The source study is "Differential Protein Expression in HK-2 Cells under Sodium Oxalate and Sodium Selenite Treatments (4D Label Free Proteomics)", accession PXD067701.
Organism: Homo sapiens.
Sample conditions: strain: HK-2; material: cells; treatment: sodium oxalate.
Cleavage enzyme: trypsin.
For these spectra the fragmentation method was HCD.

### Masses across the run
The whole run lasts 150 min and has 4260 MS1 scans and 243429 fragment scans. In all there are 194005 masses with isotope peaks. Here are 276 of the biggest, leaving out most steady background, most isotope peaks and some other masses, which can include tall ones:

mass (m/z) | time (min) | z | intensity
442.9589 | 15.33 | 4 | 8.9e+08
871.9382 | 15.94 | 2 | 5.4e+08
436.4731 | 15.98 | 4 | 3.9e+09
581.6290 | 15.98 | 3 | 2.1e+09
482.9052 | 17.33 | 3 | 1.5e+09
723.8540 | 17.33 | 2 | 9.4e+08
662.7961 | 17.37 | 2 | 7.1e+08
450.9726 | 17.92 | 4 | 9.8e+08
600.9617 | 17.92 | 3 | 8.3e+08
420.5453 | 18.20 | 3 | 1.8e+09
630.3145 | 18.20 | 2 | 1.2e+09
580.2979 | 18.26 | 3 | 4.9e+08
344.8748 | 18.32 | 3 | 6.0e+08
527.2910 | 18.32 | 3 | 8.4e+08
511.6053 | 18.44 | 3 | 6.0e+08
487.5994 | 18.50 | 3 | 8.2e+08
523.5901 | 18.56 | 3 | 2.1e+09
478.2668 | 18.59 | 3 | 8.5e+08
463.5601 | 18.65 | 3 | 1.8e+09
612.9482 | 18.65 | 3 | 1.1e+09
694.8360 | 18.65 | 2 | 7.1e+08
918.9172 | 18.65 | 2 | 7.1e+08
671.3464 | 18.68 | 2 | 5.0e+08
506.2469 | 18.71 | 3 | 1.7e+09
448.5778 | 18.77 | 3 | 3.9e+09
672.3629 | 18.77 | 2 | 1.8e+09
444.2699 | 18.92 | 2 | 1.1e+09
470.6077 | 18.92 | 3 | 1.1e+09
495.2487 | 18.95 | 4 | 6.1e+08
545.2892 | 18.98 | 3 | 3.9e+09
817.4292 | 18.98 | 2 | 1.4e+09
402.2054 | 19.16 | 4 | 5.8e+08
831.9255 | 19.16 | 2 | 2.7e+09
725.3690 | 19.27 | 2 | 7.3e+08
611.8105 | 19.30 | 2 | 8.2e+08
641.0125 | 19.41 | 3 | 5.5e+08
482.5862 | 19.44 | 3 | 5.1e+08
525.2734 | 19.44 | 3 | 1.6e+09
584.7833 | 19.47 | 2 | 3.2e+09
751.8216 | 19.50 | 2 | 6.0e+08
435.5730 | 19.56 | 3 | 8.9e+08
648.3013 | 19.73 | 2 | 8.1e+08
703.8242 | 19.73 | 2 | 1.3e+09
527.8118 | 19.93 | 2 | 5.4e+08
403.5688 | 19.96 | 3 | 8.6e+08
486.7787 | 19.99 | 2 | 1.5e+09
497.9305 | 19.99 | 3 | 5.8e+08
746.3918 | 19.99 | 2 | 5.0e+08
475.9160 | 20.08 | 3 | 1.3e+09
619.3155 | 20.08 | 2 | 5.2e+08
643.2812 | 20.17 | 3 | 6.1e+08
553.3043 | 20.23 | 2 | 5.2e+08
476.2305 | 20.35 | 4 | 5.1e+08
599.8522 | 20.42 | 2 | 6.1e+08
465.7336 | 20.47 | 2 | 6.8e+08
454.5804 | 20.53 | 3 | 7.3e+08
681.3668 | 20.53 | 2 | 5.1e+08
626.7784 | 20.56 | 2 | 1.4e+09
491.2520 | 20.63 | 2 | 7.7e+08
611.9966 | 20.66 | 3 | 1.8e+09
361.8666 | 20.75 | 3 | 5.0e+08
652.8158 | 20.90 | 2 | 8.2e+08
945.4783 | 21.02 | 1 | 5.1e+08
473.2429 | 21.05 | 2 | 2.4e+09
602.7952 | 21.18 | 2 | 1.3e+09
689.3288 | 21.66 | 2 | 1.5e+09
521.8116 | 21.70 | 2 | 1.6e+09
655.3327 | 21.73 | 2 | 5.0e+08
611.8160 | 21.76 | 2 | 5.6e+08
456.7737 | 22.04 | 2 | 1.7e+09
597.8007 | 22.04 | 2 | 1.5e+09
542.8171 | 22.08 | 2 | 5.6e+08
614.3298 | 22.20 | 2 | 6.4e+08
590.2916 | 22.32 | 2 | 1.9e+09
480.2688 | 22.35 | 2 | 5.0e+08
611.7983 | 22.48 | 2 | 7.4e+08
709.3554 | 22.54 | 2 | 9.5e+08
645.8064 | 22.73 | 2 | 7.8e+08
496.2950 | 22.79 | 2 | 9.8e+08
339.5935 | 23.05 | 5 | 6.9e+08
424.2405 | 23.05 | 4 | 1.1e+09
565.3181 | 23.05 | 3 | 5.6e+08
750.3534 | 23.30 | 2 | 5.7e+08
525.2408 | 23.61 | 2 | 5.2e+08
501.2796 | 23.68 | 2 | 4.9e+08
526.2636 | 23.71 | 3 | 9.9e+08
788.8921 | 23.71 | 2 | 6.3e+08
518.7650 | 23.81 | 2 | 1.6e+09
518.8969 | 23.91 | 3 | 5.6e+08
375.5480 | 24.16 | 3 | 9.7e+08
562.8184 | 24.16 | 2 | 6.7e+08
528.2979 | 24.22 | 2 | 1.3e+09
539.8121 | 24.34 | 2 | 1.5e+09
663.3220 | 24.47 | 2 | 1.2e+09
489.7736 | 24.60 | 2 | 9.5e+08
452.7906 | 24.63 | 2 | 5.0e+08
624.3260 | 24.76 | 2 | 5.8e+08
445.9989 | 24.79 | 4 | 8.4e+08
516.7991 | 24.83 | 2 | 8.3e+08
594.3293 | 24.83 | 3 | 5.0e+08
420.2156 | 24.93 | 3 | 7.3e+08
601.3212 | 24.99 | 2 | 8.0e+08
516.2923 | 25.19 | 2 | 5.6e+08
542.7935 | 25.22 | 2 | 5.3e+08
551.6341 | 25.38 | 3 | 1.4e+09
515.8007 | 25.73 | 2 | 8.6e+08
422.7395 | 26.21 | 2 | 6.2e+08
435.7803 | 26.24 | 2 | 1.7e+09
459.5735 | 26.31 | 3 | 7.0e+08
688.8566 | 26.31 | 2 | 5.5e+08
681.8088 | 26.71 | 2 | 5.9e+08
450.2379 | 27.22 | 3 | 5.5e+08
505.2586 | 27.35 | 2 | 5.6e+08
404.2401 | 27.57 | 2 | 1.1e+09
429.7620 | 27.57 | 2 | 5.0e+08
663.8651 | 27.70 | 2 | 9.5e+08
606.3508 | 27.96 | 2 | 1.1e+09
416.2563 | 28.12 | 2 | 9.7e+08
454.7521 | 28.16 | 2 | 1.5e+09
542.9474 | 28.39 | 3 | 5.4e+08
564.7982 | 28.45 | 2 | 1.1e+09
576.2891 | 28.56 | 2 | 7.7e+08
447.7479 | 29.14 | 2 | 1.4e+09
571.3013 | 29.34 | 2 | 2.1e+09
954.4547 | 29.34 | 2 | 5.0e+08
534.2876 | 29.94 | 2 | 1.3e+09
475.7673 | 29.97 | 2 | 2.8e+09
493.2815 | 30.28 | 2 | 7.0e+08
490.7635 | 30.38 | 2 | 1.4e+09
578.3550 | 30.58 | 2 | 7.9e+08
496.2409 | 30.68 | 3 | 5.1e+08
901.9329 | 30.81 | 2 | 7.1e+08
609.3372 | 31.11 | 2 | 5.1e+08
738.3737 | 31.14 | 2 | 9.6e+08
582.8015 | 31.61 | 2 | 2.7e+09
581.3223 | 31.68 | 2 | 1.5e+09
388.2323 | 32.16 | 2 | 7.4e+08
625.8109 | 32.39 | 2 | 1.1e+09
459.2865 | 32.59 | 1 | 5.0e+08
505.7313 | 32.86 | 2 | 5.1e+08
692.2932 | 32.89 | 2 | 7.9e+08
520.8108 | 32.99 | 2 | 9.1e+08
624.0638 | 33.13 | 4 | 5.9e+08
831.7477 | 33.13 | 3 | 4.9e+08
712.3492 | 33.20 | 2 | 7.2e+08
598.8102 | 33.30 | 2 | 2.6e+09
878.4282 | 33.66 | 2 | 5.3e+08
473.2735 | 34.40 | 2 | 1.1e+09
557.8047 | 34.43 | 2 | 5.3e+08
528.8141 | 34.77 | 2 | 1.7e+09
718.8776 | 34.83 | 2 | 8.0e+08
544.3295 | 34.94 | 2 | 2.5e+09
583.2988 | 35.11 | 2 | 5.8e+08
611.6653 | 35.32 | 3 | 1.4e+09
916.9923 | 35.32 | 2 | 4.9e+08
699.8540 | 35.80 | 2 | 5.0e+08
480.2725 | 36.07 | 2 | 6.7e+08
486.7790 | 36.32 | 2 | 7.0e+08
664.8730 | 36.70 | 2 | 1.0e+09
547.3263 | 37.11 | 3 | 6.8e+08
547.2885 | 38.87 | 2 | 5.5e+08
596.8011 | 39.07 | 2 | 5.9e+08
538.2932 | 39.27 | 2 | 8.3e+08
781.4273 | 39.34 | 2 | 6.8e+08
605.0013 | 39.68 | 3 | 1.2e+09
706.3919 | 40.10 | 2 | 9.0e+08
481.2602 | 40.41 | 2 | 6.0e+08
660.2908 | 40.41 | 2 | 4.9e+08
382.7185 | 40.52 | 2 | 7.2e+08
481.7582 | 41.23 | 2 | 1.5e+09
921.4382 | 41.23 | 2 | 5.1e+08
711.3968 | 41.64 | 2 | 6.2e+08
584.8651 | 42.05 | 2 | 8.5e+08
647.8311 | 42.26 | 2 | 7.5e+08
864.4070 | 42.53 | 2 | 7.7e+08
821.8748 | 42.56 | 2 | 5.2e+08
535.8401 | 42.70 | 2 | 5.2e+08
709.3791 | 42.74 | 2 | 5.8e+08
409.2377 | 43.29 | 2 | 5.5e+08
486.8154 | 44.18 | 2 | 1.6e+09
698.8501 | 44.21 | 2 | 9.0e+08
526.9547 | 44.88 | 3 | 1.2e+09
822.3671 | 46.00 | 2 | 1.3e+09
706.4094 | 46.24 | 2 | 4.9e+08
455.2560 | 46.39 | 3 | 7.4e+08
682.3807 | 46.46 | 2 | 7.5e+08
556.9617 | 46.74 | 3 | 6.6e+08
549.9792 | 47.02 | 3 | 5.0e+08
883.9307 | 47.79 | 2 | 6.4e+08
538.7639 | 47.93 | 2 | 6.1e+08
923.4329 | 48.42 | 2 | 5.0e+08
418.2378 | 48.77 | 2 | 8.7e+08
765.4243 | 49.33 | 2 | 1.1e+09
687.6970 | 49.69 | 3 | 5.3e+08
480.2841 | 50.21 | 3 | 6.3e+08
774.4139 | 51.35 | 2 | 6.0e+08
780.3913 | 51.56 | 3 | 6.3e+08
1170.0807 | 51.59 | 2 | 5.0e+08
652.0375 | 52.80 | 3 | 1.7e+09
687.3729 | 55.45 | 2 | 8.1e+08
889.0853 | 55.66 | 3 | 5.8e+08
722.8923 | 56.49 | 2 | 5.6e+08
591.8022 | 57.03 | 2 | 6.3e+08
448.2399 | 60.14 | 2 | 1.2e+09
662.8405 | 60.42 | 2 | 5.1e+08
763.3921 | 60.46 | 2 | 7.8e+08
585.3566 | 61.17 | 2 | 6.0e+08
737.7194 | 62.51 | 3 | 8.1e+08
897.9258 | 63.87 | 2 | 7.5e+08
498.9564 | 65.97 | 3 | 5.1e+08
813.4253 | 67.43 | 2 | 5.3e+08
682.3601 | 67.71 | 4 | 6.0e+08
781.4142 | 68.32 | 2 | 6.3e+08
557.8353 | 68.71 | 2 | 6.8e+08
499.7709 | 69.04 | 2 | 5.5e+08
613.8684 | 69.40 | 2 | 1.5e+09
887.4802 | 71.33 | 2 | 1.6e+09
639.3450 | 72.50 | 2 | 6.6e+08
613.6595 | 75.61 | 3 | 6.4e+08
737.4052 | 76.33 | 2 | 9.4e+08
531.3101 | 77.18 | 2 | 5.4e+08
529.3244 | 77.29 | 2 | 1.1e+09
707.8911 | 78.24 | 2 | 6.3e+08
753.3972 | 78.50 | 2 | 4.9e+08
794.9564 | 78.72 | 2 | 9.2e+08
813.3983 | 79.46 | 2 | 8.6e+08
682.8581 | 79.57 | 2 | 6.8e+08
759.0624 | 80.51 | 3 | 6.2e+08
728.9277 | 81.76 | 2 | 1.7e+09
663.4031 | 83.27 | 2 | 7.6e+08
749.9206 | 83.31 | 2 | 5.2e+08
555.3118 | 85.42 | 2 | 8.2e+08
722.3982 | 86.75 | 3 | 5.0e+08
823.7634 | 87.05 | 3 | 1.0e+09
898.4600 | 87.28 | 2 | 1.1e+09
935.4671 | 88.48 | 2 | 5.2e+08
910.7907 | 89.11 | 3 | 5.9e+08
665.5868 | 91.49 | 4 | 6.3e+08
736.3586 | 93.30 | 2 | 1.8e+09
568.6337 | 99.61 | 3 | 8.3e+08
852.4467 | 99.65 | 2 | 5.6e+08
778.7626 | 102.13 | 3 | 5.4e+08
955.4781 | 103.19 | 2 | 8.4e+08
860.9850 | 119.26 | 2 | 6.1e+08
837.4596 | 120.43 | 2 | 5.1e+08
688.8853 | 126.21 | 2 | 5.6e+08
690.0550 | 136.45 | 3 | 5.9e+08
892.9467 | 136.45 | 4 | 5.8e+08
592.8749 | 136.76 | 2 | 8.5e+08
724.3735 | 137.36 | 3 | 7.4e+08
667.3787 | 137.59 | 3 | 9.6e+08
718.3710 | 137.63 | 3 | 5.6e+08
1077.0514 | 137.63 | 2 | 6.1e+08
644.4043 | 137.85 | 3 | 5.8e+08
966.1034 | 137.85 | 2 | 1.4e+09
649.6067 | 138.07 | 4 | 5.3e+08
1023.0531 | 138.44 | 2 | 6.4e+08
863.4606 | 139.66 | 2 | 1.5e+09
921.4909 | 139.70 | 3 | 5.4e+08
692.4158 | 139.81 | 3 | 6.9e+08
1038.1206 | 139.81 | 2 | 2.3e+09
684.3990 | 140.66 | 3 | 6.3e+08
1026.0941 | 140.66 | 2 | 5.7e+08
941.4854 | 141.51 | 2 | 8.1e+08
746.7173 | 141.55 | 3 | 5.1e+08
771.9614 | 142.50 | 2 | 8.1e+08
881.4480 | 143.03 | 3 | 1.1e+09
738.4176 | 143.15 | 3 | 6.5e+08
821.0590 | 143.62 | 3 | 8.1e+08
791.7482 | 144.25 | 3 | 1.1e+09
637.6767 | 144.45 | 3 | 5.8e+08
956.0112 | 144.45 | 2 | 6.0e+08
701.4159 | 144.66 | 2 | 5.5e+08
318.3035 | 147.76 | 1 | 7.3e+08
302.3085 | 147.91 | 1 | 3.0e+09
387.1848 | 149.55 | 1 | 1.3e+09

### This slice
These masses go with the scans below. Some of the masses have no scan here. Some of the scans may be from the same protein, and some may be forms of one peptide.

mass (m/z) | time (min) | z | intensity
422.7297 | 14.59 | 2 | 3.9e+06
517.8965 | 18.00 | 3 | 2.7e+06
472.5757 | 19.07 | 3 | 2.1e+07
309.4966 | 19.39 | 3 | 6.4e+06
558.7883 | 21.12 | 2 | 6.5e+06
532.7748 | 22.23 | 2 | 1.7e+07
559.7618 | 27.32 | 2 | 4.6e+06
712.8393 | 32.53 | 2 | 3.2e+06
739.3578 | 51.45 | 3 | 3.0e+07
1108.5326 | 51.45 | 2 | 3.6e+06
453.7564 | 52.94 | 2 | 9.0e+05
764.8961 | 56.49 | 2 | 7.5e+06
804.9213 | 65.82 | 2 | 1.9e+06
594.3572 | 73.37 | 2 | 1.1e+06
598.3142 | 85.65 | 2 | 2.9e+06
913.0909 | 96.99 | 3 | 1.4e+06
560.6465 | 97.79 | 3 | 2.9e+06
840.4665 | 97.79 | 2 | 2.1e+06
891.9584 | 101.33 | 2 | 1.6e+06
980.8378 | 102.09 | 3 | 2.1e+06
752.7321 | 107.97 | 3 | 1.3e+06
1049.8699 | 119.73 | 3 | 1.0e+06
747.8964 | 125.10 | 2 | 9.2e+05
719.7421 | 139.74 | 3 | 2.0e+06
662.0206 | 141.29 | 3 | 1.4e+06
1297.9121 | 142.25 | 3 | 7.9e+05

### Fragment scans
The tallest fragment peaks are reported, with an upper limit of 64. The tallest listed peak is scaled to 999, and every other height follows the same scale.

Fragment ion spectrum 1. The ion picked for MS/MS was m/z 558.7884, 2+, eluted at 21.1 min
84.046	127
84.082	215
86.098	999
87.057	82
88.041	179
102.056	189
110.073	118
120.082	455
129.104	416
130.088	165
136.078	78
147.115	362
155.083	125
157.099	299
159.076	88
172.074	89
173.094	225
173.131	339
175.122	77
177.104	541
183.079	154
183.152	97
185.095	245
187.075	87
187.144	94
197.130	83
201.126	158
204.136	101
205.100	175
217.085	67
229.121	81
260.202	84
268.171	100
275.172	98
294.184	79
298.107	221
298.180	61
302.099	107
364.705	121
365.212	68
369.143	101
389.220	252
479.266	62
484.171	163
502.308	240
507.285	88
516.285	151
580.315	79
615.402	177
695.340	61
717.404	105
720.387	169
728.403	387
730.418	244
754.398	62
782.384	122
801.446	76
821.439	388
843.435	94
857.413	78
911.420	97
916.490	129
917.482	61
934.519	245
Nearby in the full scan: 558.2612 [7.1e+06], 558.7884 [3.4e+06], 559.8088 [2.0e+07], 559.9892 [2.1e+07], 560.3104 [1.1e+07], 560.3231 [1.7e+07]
Annotation: 147.115 y1 +K; 204.136 y2 +G; 275.172 y3 +A; 389.220 y4 +N; 502.308 y5 +I; 730.418 y7 +DL; 801.446 y8 +A; 916.490 y9 +D; 129.104 y1-H2O; 130.088 y1-NH3; 183.079 b2-H2O; 298.107 b3-H2O; 369.143 b4-H2O; 484.171 b5-H2O; 102.056 a1; 173.094 a2; 84.046 Imm-E-H2O; 84.082 Imm-K-NH3; 86.098 Imm-L/I; 87.057 Imm-N; 88.041 Imm-D
Ranked matches:
1. EADADLINAGK (confidence 99%)
Source protein: Succinyl-CoA:3-ketoacid coenzyme A transferase 1, mitochondrial (OXCT1, P55809)

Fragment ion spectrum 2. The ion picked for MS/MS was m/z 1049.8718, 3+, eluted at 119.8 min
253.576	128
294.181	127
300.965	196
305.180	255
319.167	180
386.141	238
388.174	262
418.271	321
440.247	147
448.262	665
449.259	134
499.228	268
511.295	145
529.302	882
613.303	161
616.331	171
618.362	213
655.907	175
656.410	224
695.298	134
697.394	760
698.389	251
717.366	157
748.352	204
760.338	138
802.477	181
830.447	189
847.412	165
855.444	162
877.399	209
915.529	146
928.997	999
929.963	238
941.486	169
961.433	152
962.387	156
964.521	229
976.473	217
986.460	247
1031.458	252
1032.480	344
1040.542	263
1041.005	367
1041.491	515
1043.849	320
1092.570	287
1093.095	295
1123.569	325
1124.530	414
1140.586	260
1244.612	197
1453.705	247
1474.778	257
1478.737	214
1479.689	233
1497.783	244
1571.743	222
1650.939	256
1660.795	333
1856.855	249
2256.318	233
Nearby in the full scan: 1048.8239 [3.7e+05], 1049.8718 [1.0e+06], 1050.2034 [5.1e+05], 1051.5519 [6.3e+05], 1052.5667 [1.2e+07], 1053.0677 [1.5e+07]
Annotation: none made
Ranked matches: not identified

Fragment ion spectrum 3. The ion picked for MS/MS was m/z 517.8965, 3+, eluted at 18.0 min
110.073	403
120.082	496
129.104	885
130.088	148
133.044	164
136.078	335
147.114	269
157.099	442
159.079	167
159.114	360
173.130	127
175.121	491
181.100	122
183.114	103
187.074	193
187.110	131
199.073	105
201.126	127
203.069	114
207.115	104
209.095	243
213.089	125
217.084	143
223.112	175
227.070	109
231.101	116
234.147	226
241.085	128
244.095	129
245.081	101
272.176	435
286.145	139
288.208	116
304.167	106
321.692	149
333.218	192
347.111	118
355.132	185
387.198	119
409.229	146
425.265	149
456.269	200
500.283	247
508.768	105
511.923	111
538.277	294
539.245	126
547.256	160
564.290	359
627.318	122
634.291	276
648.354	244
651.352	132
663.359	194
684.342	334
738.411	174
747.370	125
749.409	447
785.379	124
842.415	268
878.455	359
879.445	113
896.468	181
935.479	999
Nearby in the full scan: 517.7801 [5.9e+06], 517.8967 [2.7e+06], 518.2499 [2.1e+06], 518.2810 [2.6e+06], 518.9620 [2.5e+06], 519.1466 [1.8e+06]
Annotation: 175.121 y1 +R; 288.208 y2 +I; 425.265 y3 +H; 627.318 y5 +SD; 684.342 y6 +G; 785.379 y7 +T; 842.415 y8 +G; 133.044 a1; 110.073 Imm-H; 120.082 Imm-F
Ranked matches:
1. C(cam)GEESFGTGSDHIR (confidence 85%)
Source protein: Phosphoglucomutase-1 (PGM1, P36871) (or a close relative)

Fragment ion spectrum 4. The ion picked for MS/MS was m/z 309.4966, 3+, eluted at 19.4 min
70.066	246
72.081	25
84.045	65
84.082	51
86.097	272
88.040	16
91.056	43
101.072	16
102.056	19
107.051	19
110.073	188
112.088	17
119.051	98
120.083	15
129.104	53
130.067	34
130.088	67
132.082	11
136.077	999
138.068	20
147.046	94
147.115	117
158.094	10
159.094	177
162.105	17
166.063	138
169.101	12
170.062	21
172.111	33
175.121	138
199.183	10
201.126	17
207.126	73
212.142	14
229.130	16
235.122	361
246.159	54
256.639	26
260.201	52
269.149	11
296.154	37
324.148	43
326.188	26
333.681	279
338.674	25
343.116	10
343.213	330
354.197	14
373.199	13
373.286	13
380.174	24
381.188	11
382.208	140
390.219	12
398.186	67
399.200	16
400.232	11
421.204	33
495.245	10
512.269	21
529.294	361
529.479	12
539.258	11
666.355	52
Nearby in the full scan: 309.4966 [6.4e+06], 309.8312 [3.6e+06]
Annotation: 175.121 y1 +R; 246.159 y2 +A; 343.213 y3 +P; 172.111 y3(2+); 529.294 y4 +W; 666.355 y5 +H; 333.681 y5(2+); 382.208 y6(2+) +P; 398.186 b3 +YPH; 158.094 y1-NH3; 229.130 y2-NH3; 326.188 y3-NH3; 512.269 y4-NH3; 256.639 y4-NH3(2+); 380.174 b3-H2O; 169.101 PA internal; 207.126 PH-CO internal; 235.122 PH internal; 296.154 HW-CO internal; 324.148 HW internal; 421.204 PHW internal; 70.066 Imm-P; 110.073 Imm-H; 112.088 Imm-R-NH3; 136.077 Imm-Y; 159.094 Imm-W
Ranked matches:
1. YPHWPAR (confidence 99%)
Source protein: Hepatoma-derived growth factor (HDGF, P51858) (or a close relative)

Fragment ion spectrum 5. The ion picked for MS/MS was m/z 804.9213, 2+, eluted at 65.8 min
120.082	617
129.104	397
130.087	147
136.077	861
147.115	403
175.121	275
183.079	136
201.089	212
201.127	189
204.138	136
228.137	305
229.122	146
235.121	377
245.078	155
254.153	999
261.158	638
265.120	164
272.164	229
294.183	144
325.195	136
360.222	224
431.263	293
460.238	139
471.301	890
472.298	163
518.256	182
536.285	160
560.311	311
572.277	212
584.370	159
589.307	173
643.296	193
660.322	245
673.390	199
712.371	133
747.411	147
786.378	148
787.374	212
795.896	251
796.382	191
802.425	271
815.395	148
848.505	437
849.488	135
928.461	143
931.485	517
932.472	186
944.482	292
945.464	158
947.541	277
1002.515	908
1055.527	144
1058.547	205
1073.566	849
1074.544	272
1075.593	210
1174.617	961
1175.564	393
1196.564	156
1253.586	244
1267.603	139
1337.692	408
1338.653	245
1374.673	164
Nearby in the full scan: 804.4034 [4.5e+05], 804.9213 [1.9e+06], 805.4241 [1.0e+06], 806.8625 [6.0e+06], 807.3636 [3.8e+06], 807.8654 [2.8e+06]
Annotation: 147.115 y1 +K; 204.138 y2 +G; 261.158 y3 +G; 360.222 y4 +V; 431.263 y5 +A; 560.311 y6 +E; 673.390 y7 +I; 802.425 y8 +E; 931.485 y9 +E; 1002.515 y10 +A; 1073.566 y11 +A; 1174.617 y12 +T; 1337.692 y13 +Y; 272.164 b3 +GTI; 536.285 b5 +YT; 129.104 y1-H2O; 130.087 y1-NH3; 1055.527 y11-H2O; 254.153 b3-H2O; 518.256 b5-H2O; 589.307 b6-H2O; 660.322 b7-H2O; 795.896 parent-H2O(2+); 796.382 parent-NH3(2+); 183.079 AE-H2O internal; 201.089 AE internal; 228.137 AVG internal; 265.120 YT internal; 136.077 Imm-Y
Ranked matches:
1. GTIYTAAEEIEAVGGK (confidence 99%)
Source protein: Hydroxysteroid dehydrogenase-like protein 2 (HSDL2, Q6YN16)

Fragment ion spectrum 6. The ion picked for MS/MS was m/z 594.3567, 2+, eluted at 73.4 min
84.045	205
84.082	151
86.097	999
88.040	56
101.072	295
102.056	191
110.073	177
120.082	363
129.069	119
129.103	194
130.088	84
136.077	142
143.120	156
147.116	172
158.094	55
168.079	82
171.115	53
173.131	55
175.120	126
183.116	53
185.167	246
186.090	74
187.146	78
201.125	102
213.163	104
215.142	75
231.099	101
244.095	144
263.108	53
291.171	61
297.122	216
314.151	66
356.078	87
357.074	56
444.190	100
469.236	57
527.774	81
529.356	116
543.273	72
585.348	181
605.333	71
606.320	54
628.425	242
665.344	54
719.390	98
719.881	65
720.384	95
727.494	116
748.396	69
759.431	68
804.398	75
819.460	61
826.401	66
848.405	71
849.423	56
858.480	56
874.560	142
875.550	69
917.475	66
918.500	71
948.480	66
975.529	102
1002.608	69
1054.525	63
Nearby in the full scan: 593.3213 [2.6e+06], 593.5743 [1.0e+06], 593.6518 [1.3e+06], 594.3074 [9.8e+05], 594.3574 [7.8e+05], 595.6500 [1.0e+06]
Annotation: 175.120 y1 +R; 529.356 y5; 628.425 y6 +V; 727.494 y7 +V; 874.560 y8 +F; 1002.608 y9 +Q; 186.090 b2 +QG; 314.151 b3 +Q; 168.079 b2-H2O; 297.122 b3-NH3; 444.190 b4-NH3; 543.273 b5-NH3; 101.072 a1; 158.094 a2; 585.348 parent-H2O(2+); 129.069 AG internal; 143.120 GL-CO internal; 171.115 GL internal; 185.167 VL-CO internal; 213.163 VL internal; 84.045 Imm-Q-NH3; 86.097 Imm-L/I; 120.082 Imm-F
Ranked matches:
1. QGQFVVLAGLR (confidence 99%)
Source protein: Eukaryotic translation initiation factor 3 subunit B (EIF3B, P55884)

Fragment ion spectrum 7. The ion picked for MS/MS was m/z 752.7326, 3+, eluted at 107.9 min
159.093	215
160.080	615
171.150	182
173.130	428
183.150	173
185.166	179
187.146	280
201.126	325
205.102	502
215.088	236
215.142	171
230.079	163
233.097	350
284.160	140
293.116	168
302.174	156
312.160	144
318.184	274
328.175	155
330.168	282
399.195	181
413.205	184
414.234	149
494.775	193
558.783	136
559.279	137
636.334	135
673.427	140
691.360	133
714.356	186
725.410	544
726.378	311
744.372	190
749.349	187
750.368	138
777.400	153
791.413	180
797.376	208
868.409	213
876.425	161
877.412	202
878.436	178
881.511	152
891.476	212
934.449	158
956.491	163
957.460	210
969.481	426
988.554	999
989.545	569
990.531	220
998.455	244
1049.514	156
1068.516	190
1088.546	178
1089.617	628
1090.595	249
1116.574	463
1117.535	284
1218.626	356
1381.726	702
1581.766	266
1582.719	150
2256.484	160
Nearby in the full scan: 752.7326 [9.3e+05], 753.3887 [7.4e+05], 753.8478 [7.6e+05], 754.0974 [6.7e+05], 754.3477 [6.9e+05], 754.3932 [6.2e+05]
Annotation: 673.427 y6; 988.554 y9 +PSM; 494.775 y9(2+); 1089.617 y10 +T; 1218.626 y11 +E; 1381.726 y12 +Y; 691.360 y12(2+); 791.413 y14(2+) +SI; 233.097 b2 +MT; 215.088 b2-H2O; 328.175 b3-H2O; 744.372 b7-H2O; 205.102 a2; 318.184 a3; 284.160 TLS-H2O internal; 302.174 TLS internal; 312.160 TLD-H2O internal; 330.168 TLD internal
Ranked matches:
1. MTLDTLSIYETPSMGLLDKK (confidence 90%)
Source protein: Eukaryotic translation initiation factor 3 subunit B (EIF3B, P55884)

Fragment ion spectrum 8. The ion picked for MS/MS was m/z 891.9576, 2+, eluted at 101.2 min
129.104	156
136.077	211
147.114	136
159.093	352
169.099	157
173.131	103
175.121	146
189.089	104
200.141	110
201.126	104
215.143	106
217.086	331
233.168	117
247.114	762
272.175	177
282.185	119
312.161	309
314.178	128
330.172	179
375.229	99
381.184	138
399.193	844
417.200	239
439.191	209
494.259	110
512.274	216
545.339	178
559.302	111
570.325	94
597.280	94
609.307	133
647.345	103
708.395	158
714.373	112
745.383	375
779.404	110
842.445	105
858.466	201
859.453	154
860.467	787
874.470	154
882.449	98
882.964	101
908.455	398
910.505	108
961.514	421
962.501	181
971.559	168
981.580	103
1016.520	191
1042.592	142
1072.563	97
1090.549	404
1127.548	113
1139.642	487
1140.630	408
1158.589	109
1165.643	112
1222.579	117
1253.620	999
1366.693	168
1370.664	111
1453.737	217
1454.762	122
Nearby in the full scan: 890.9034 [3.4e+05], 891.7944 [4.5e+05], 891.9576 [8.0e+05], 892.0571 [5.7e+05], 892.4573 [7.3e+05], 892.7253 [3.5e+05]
Annotation: 147.114 y1 +K; 375.229 y3 +LD; 545.339 y5 +GL; 860.467 y8 +PSM; 961.514 y9 +T; 1090.549 y10 +E; 1253.620 y11 +Y; 1366.693 y12 +I; 1453.737 y13 +S; 217.086 b2 +DT; 330.172 b3 +L; 417.200 b4 +S; 129.104 y1-H2O; 745.383 y7-H2O; 842.445 y8-H2O; 1072.563 y10-H2O; 312.161 b3-H2O; 399.193 b4-H2O; 512.274 b5-H2O; 189.089 a2; 882.964 parent-H2O(2+); 173.131 LS-CO internal; 201.126 LS internal; 215.143 TL internal; 136.077 Imm-Y
Ranked matches:
1. DTLSIYETPSMGLLDK (confidence 99%)
Source protein: Eukaryotic translation initiation factor 3 subunit B (EIF3B, P55884)

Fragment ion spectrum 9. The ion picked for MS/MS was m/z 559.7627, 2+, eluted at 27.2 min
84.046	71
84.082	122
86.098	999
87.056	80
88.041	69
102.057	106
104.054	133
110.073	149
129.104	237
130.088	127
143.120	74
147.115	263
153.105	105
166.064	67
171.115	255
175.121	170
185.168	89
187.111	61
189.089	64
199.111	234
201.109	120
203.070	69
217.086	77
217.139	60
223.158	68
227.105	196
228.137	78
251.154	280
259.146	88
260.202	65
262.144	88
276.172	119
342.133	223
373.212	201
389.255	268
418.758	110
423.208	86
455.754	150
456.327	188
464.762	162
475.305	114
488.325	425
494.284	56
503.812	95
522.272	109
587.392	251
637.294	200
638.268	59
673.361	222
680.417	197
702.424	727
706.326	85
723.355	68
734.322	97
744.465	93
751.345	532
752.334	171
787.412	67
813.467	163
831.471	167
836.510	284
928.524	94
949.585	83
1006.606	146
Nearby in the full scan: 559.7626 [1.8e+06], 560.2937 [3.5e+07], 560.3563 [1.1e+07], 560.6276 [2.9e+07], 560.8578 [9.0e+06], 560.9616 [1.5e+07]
Annotation: 147.115 y1 +K; 373.212 y3 +PE; 787.412 y6 +WDI; 203.070 b2 +SD; 130.088 y1-NH3; 84.046 Imm-E-H2O; 84.082 Imm-K-NH3; 86.098 Imm-L/I; 88.041 Imm-D
Ranked matches:
1. SDEWDIPEK (confidence 40%)
Source protein: Eukaryotic translation initiation factor 3 subunit B (EIF3B, P55884), if the peptide is right

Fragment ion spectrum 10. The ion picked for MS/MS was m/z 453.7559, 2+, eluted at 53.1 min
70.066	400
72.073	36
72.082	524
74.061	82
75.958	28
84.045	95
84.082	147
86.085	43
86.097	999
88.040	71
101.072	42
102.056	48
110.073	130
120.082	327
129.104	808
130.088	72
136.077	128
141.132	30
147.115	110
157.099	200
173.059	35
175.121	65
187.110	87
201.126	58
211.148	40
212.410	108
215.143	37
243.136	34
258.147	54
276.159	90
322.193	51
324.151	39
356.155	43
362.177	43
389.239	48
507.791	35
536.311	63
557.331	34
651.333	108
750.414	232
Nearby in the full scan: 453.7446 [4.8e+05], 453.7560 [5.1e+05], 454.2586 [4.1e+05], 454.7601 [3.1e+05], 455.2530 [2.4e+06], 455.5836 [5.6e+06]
Annotation: 147.115 y1 +K; 276.159 y2 +E; 389.239 y3 +L; 536.311 y4 +F; 651.333 y5 +D; 750.414 y6 +V; 157.099 b2 +GV; 130.088 y1-NH3; 258.147 y2-H2O; 129.104 a2; 215.143 LE-CO internal; 243.136 LE internal; 362.177 VDF internal; 72.082 Imm-V; 84.045 Imm-E-H2O; 84.082 Imm-K-NH3; 86.097 Imm-L/I; 88.040 Imm-D; 102.056 Imm-E; 120.082 Imm-F
Ranked matches:
1. GVVDFLEK (confidence 99%)
Source protein: Transmembrane protein 245 (TMEM245, Q9H330)

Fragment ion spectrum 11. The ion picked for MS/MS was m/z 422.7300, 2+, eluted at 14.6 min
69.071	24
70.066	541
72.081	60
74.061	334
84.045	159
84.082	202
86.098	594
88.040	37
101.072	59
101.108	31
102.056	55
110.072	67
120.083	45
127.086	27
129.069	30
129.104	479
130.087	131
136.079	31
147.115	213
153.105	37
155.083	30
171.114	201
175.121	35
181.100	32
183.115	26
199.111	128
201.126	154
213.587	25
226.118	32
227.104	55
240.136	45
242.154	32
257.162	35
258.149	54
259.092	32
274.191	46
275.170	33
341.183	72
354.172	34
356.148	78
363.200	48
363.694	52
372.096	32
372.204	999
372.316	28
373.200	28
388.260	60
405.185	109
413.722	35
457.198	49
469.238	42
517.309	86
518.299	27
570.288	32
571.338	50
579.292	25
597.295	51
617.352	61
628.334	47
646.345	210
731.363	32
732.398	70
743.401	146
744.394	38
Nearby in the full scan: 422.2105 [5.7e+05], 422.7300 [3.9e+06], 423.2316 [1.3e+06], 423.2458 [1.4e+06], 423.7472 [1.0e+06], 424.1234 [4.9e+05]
Annotation: 147.115 y1 +K; 388.260 y3 +LQ; 517.309 y4 +E; 646.345 y5 +E; 743.401 y6 +P; 372.204 y6(2+); 199.111 b2 +TP; 457.198 b4 +EE; 570.288 b5 +L; 129.104 y1-H2O; 130.087 y1-NH3; 257.162 y2-H2O; 258.149 y2-NH3; 628.334 y5-H2O; 363.200 y6-H2O(2+); 363.694 y6-NH3(2+); 181.100 b2-H2O; 74.061 a1; 171.114 a2; 413.722 parent-H2O(2+); 227.104 PE internal; 242.154 LQ internal; 356.148 PEE internal; 469.238 PEEL internal; 597.295 PEELQ internal; 70.066 Imm-P; 84.045 Imm-E-H2O; 84.082 Imm-K-NH3; 86.098 Imm-L/I; 101.072 Imm-Q; 101.108 Imm-K; 102.056 Imm-E
Ranked matches:
1. TPEELQK (confidence 99%)
Source protein: 2-hydroxyacyl-CoA lyase 1 (HACL1, Q9UJ83) (or a close relative)

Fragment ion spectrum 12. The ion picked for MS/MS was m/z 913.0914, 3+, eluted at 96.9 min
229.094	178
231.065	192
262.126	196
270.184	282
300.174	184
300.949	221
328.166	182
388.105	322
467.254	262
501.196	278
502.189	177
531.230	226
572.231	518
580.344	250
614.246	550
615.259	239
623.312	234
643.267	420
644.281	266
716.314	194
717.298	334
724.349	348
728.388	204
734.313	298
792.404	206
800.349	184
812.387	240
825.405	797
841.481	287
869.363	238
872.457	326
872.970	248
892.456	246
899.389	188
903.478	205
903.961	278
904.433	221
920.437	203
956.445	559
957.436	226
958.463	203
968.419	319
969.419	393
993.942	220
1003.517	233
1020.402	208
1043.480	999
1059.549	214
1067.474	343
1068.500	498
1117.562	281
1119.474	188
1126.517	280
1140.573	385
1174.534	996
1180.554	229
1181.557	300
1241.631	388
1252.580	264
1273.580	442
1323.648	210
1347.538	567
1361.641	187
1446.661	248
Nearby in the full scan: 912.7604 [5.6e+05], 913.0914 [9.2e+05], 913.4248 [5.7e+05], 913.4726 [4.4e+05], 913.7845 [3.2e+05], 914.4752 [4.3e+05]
Annotation: 623.312 y5; 724.349 y6 +T; 825.405 y7 +T; 956.445 y8 +M; 1043.480 y9 +S; 1174.534 y10 +M; 1273.580 y11 +V; 229.094 b3 +GGN; 328.166 b4 +V; 734.313 b8; 531.230 b6-NH3; 716.314 b8-H2O; 717.298 b8-NH3
Ranked matches:
1. GGNVGYGEP(ox)SDQADVVMSMTTDDFVK at M+2 (confidence 85%)
Source protein: Hydroxysteroid dehydrogenase-like protein 2 (HSDL2, Q6YN16)

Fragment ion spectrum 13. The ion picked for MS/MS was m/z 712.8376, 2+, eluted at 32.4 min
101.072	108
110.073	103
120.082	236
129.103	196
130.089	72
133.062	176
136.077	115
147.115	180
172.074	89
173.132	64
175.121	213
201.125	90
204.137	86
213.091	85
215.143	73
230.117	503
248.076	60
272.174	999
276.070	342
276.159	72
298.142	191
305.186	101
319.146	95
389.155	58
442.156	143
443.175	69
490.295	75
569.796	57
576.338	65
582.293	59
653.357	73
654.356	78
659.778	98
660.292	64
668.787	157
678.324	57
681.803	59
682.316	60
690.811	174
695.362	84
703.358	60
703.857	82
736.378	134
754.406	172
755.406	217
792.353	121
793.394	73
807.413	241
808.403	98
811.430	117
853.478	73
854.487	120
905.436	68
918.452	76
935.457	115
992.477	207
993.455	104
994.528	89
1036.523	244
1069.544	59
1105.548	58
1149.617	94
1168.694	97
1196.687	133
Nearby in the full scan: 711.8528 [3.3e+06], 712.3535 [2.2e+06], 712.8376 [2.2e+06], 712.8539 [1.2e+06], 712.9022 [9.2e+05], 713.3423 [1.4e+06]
Annotation: 147.115 y1 +K; 204.137 y2 +G; 305.186 y3 +T; 576.338 y6 +SAL; 736.378 y7 +C(cam); 807.413 y8 +A; 1036.523 y10 +TQ; 1149.617 y11 +L; 276.070 b2 +DC(cam); 389.155 b3 +L; 129.103 y1-H2O; 130.089 y1-NH3; 918.452 y9-NH3; 248.076 a2; 101.072 Imm-Q
Ranked matches:
1. DC(cam)LTQAC(cam)SALTGK (confidence 99%)
Source protein: ADP-ribosylation factor-related protein 1 (ARFRP1, Q13795)

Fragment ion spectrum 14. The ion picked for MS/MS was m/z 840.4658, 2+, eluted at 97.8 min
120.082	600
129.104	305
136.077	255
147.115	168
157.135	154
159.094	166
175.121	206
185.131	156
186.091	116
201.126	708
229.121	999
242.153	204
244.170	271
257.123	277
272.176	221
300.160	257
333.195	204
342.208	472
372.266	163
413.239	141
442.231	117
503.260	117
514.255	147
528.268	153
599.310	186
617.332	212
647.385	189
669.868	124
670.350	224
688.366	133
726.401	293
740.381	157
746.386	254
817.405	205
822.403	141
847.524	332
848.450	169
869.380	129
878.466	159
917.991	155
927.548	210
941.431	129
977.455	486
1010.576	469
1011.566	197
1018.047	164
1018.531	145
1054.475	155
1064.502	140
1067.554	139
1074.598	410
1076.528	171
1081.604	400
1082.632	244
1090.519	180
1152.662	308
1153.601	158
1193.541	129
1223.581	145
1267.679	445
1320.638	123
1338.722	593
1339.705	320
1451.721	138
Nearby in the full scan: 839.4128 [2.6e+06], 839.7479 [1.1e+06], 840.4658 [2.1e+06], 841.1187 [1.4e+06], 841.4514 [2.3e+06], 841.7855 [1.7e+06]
Annotation: 147.115 y1 +K; 244.170 y2 +P; 372.266 y3 +K; 647.385 y5 +FQ; 847.524 y7 +SI; 1010.576 y8 +Y; 1081.604 y9 +A; 1152.662 y10 +A; 1267.679 y11 +D; 1338.722 y12 +A; 669.868 y12(2+); 726.401 y13(2+) +I; 229.121 b2 +DI; 342.208 b3 +I; 413.239 b4 +A; 528.268 b5 +D; 599.310 b6 +A; 670.350 b7 +A; 129.104 y1-H2O; 201.126 a2; 157.135 IA-CO internal; 185.131 IA internal; 300.160 IAD internal; 120.082 Imm-F; 136.077 Imm-Y
Ranked matches:
1. DIIADAAYSIFQKPK (confidence 99%)
Source protein: Hydroxysteroid dehydrogenase-like protein 2 (HSDL2, Q6YN16)

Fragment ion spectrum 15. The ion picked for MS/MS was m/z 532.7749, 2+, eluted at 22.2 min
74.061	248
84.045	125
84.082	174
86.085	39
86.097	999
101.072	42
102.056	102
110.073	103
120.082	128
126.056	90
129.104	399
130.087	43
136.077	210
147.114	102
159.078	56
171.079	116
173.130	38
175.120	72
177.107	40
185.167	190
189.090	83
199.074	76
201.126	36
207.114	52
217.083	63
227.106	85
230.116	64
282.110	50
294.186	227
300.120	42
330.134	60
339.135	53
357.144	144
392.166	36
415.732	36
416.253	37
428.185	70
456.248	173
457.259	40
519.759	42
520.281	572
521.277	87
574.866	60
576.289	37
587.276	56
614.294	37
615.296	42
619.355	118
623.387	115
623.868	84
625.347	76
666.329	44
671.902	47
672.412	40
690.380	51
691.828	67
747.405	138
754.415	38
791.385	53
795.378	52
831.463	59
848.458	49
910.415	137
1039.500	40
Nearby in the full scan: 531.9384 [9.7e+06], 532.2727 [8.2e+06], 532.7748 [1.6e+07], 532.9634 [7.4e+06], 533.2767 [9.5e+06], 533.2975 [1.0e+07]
Annotation: 147.114 y1 +K; 294.186 y2 +F; 520.281 y4 +PE; 619.355 y5 +V; 690.380 y6 +A; 747.405 y7 +G; 848.458 y8 +T; 217.083 b2 +ES; 129.104 y1-H2O; 130.087 y1-NH3; 415.732 y8-H2O(2+); 199.074 b2-H2O; 300.120 b3-H2O; 357.144 b4-H2O; 428.185 b5-H2O; 102.056 a1; 189.090 a2; 230.116 TGA internal; 74.061 Imm-T; 84.045 Imm-E-H2O; 84.082 Imm-K-NH3; 120.082 Imm-F
Ranked matches:
1. ESTGAVPEFK (confidence 99%)
Source protein: Hydroxysteroid dehydrogenase-like protein 2 (HSDL2, Q6YN16)

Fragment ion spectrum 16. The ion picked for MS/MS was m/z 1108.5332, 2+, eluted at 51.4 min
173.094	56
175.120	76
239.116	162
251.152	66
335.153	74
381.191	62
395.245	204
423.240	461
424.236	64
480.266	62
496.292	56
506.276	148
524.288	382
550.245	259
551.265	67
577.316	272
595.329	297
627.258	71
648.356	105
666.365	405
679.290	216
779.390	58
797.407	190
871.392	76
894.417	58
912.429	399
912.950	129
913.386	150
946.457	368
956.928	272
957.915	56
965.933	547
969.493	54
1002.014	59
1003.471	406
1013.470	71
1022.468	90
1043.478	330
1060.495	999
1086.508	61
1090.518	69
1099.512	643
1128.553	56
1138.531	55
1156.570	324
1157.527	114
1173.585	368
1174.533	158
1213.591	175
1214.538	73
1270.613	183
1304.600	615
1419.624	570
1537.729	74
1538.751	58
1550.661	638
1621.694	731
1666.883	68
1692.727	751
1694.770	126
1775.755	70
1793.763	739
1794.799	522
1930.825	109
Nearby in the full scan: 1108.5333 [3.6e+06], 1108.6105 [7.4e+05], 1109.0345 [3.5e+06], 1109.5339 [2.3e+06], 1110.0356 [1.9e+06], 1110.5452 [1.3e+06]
Annotation: 175.120 y1 +R; 335.153 y2 +C(cam); 550.245 y4 +SQ; 679.290 y5 +E; 946.457 y8 +PGI; 1003.471 y9 +G; 1060.495 y10 +G; 1173.585 y11 +L; 1304.600 y12 +M; 1419.624 y13 +D; 1550.661 y14 +M; 1621.694 y15 +A; 1692.727 y16 +A; 1793.763 y17 +T; 1930.825 y18 +H; 965.933 y18(2+); 1022.468 y19(2+) +I; 173.094 b2 +TA; 423.240 b4 +IH; 524.288 b5 +T; 595.329 b6 +A; 666.365 b7 +A; 797.407 b8 +M; 912.429 b9 +D; 1043.478 b10 +M; 1156.570 b11 +L; 1213.591 b12 +G; 1270.613 b13 +G; 1537.729 b16 +PGI; 1775.755 y17-H2O; 956.928 y18-H2O(2+); 1013.470 y19-H2O(2+); 506.276 b5-H2O; 577.316 b6-H2O; 648.356 b7-H2O; 779.390 b8-H2O; 894.417 b9-H2O; 1138.531 b11-H2O; 395.245 a4; 496.292 a5; 1099.512 parent-H2O(2+); 239.116 HT internal; 251.152 IH internal; 381.191 HTAA internal
Ranked matches:
1. TAIHTAAMDMLGGPGIESQC(cam)R (confidence 99%)
Source protein: Hydroxysteroid dehydrogenase-like protein 2 (HSDL2, Q6YN16)

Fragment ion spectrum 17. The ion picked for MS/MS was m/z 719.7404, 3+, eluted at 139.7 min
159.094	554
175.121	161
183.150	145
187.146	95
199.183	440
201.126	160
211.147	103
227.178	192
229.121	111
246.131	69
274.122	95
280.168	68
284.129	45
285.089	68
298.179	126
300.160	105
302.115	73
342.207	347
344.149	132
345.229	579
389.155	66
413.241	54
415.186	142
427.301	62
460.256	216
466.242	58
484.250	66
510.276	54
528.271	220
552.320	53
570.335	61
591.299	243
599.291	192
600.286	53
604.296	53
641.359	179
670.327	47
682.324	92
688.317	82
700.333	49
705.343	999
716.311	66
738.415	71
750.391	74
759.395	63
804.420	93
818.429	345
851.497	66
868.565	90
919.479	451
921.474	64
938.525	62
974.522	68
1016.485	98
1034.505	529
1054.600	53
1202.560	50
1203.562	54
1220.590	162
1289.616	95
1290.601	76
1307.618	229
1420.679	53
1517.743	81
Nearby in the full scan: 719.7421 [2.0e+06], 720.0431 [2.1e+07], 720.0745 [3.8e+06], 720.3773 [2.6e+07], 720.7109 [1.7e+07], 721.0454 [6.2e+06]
Annotation: none made
Ranked matches: none found

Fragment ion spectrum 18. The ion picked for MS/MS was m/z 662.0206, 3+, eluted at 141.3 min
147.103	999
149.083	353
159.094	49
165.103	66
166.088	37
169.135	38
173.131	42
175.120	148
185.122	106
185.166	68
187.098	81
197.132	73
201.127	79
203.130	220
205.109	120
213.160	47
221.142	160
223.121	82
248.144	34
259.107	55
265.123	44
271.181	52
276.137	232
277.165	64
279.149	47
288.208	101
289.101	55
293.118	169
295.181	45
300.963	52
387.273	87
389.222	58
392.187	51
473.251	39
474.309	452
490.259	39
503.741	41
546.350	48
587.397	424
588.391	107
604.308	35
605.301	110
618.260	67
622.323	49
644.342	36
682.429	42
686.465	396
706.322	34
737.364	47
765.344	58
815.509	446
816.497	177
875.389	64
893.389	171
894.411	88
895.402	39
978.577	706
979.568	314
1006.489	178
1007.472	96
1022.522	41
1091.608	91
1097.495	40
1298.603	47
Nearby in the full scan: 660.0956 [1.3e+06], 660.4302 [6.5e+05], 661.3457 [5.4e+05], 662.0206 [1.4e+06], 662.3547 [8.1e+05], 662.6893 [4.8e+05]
Annotation: 175.120 y1 +R; 288.208 y2 +I; 387.273 y3 +V; 474.309 y4 +S; 587.397 y5 +L; 686.465 y6 +V; 815.509 y7 +E; 978.577 y8 +Y; 276.137 b2 +FQ; 389.222 b3 +L; 605.301 b5 +TD; 765.344 b6 +C(cam); 893.389 b7 +Q; 1006.489 b8 +I; 1298.603 b10 +YE; 271.181 y2-NH3; 259.107 b2-NH3; 473.251 b4-NH3; 875.389 b7-H2O; 248.144 a2; 173.131 LS-CO internal; 185.166 VL-CO internal; 201.127 LS internal; 213.160 VL internal; 265.123 YE-CO internal; 289.101 C(cam)Q internal; 293.118 YE internal; 392.187 YEV internal
Ranked matches:
1. FQLTDC(cam)QIYEVLSVIR (confidence 99%)
Source protein: Dihydropyrimidinase-related protein 2 (DPYSL2, Q16555)

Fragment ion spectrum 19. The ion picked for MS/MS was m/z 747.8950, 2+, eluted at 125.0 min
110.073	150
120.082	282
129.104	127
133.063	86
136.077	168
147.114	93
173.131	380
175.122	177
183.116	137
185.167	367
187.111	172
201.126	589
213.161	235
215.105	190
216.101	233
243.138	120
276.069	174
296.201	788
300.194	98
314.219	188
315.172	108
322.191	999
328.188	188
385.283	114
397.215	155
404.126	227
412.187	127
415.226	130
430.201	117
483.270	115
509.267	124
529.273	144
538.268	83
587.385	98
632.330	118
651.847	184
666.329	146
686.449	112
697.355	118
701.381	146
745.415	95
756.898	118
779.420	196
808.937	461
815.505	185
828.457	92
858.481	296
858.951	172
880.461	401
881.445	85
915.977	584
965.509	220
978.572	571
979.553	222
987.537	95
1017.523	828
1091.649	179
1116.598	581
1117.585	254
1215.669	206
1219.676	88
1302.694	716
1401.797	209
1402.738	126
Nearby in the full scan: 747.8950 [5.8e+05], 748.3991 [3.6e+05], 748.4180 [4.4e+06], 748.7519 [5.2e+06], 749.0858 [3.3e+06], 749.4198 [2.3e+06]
Relative to scan 18, this peptide measures about 489.26 Da lighter. Shared peaks include that scan's y1, y5, y6, y7 and y8. Moved by the same mass: scan 18's b7 to 404.126 (b3 here).
Annotation: 175.122 y1 +R; 587.385 y5; 686.449 y6 +V; 815.505 y7 +E; 978.572 y8 +Y; 1091.649 y9 +I; 276.069 b2 +DC(cam); 404.126 b3 +Q; 136.077 Imm-Y
Ranked matches:
1. DC(cam)QIYEVLSVIR (confidence 90%)
Source protein: Dihydropyrimidinase-related protein 2 (DPYSL2, Q16555)

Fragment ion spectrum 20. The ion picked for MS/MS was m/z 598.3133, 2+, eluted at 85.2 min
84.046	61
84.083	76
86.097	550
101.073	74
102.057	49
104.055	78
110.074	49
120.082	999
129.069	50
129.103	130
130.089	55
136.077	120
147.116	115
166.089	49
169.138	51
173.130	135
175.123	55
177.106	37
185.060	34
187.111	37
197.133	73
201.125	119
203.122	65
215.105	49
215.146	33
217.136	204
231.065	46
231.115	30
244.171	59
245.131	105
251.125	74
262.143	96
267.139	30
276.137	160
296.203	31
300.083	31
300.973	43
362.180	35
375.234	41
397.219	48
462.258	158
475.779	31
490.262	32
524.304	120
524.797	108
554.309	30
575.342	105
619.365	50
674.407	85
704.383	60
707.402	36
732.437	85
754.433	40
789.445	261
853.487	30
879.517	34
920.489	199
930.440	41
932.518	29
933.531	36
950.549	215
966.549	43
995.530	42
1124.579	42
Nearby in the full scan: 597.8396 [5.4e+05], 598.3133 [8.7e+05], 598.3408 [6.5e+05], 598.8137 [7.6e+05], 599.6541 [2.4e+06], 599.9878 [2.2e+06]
Annotation: 147.116 y1 +K; 262.143 y2 +D; 375.234 y3 +I; 462.258 y4 +S; 575.342 y5 +I; 674.407 y6 +V; 789.445 y7 +D; 920.489 y8 +M; 1124.579 y10 +GF; 129.069 b2 +AG; 276.137 b3 +F; 129.103 y1-H2O; 130.089 y1-NH3; 101.073 a2; 173.130 IS-CO internal; 187.111 DV-CO internal; 201.125 IS internal; 215.105 DV internal; 84.083 Imm-K-NH3; 86.097 Imm-L/I; 104.055 Imm-M; 120.082 Imm-F
Ranked matches:
1. AGFMDVISIDK (confidence 99%)
Source protein: Small ribosomal subunit protein eS4, X isoform (RPS4X, P62701)

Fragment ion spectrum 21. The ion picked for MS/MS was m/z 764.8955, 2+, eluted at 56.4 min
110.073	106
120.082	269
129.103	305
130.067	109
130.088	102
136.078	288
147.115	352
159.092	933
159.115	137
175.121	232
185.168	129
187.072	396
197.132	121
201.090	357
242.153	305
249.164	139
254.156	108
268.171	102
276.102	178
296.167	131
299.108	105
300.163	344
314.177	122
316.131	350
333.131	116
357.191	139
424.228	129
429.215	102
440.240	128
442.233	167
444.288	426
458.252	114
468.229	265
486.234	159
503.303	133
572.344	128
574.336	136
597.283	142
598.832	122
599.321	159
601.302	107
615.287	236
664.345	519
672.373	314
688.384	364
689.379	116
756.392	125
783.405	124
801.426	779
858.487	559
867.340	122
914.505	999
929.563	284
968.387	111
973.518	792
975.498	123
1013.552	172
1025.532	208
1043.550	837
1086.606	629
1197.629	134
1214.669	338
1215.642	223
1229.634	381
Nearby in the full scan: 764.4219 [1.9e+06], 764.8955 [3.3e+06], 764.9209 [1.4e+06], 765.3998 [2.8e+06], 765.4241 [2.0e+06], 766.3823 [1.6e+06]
Annotation: 147.115 y1 +K; 444.288 y4 +PTV; 672.373 y6 +NN; 801.426 y7 +E; 914.505 y8 +I; 1043.550 y9 +E; 1229.634 y10 +W; 187.072 b2 +EG; 300.163 b3 +L; 615.287 b5 +WE; 129.103 y1-H2O; 130.088 y1-NH3; 783.405 y7-H2O; 1025.532 y9-H2O; 468.229 b4-H2O; 756.392 parent-NH3(2+); 159.092 Imm-W
Ranked matches:
1. EGLWEIENNPTVK (confidence 99%)
Source protein: Hepatoma-derived growth factor (HDGF, P51858)

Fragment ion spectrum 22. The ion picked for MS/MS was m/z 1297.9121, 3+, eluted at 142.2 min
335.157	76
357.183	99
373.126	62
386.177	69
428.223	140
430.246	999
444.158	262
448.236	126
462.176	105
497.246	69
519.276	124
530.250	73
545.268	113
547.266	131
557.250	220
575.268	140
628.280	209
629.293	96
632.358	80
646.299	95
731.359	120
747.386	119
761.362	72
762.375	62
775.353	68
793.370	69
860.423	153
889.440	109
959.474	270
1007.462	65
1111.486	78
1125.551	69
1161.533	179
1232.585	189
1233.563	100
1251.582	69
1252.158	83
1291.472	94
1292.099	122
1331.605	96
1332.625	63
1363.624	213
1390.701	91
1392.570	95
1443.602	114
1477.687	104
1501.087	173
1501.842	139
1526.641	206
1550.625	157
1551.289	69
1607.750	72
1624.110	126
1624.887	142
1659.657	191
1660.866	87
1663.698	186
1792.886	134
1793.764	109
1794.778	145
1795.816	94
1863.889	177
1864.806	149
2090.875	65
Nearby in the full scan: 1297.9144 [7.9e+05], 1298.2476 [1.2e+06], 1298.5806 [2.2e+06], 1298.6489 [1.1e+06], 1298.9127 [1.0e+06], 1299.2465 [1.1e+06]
Annotation: 430.246 y4; 545.268 y5 +D; 731.359 y6 +W; 959.474 y8 +VE; 1161.533 y10 +SD; 1232.585 y11 +A; 1363.624 y12 +M; 1526.641 y13 +Y; 1663.698 y14 +H; 1111.486 y19(2+); 1392.570 y24(2+); 462.176 b5; 646.299 b7 +LA; 793.370 b8 +F; 1007.462 b10 +VD; 357.183 y6-H2O(2+); 373.126 b4-H2O; 444.158 b5-H2O; 557.250 b6-H2O; 628.280 b7-H2O; 775.353 b8-H2O
Ranked matches:
1. SMN(deam)GALAFVDTSDC(cam)TVMNIAEHYMASDVEWDPTGR (confidence 85%)
Source protein: Eukaryotic translation initiation factor 3 subunit B (EIF3B, P55884)

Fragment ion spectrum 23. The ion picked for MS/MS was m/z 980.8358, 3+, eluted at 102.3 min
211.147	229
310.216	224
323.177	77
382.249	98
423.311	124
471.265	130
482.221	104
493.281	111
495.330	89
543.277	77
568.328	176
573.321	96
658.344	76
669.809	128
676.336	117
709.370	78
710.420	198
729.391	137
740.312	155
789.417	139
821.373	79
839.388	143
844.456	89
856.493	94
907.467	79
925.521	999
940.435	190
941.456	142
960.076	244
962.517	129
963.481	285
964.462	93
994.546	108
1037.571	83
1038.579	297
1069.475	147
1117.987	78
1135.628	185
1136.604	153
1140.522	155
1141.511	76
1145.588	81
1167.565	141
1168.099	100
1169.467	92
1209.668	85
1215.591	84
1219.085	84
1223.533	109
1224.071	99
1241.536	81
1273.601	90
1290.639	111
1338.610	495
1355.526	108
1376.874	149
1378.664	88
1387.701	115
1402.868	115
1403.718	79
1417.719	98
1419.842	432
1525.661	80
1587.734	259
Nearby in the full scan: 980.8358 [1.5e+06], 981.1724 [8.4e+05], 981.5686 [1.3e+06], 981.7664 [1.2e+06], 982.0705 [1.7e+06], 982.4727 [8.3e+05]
Annotation: 482.221 y3 +FC(cam)R; 740.312 y5 +EE; 839.388 y6 +V; 940.435 y7 +T; 1069.475 y8 +E; 1140.522 y9 +A; 1241.536 y10 +T; 1338.610 y11 +P; 669.809 y11(2+); 1117.987 y20(2+); 1224.071 y22(2+) +LV; 1273.601 y23(2+) +V; 1378.664 y25(2+) +PL; 821.373 y6-H2O; 1223.533 y10-H2O; 310.216 PLV internal
Ranked matches:
1. AIPLVLVSGN(deam)HDIGNTPTAETVEEFC(cam)R (confidence 45%)
2. AIPLVLVSGNHDIGN(deam)TPTAETVEEFC(cam)R (confidence 40%)
The fragments leave the site open.
Source protein: Serine/threonine-protein phosphatase CPPED1 (CPPED1, Q9BRF8)

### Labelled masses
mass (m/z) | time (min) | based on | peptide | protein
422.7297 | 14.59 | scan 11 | TPEELQK | HACL1 (or a close relative)
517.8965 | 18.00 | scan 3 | C(cam)GEESFGTGSDHIR | PGM1 (or a close relative)
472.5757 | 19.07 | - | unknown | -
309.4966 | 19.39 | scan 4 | YPHWPAR | HDGF (or a close relative)
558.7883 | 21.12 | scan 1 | EADADLINAGK | OXCT1
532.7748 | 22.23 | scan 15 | ESTGAVPEFK | HSDL2
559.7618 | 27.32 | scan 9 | SDEWDIPEK (only a guess) | EIF3B, if the peptide is right
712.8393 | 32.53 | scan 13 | DC(cam)LTQAC(cam)SALTGK | ARFRP1
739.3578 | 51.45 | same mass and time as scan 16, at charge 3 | TAIHTAAMDMLGGPGIESQC(cam)R | HSDL2
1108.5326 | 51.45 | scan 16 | TAIHTAAMDMLGGPGIESQC(cam)R | HSDL2
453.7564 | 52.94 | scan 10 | GVVDFLEK | TMEM245
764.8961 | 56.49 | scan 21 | EGLWEIENNPTVK | HDGF
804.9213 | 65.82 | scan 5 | GTIYTAAEEIEAVGGK | HSDL2
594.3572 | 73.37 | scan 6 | QGQFVVLAGLR | EIF3B
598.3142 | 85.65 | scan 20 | AGFMDVISIDK | RPS4X
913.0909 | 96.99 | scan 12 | GGNVGYGEP(ox)SDQADVVMSMTTDDFVK at M+2 | HSDL2
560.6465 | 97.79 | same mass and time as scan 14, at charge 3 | DIIADAAYSIFQKPK | HSDL2
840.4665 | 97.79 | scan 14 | DIIADAAYSIFQKPK | HSDL2
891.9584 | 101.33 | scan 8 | DTLSIYETPSMGLLDK | EIF3B
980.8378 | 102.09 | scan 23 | AIPLVLVSGN(deam)HDIGNTPTAETVEEFC(cam)R (site uncertain) | CPPED1
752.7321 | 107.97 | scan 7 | MTLDTLSIYETPSMGLLDKK | EIF3B
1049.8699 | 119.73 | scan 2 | unknown | -
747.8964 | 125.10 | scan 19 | DC(cam)QIYEVLSVIR | DPYSL2
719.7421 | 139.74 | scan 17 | unknown | -
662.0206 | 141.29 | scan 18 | FQLTDC(cam)QIYEVLSVIR | DPYSL2
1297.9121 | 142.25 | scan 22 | SMN(deam)GALAFVDTSDC(cam)TVMNIAEHYMASDVEWDPTGR | EIF3B

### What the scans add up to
- Scans 4 and 21: 2 peptides of Hepatoma-derived growth factor (HDGF, P51858). These scans cover residues 23-29 and 84-96 of its 240 residues. 1 of the peptides could also come from a close relative.
- Scans 5, 12, 14, 15 and 16: 5 peptides of Hydroxysteroid dehydrogenase-like protein 2 (HSDL2, Q6YN16). These scans cover residues 52-67, 199-219, 222-236, 286-295 and 353-378 of its 418 residues.
- Scans 6, 7, 8 and 22: 4 peptides of Eukaryotic translation initiation factor 3 subunit B (EIF3B, P55884). These scans cover residues 441-460 and 619-664 of its 814 residues. Scan 9 may belong here too.
- Scans 18 and 19: 2 peptides of Dihydropyrimidinase-related protein 2 (DPYSL2, Q16555). These scans cover residues 174-189 of its 572 residues.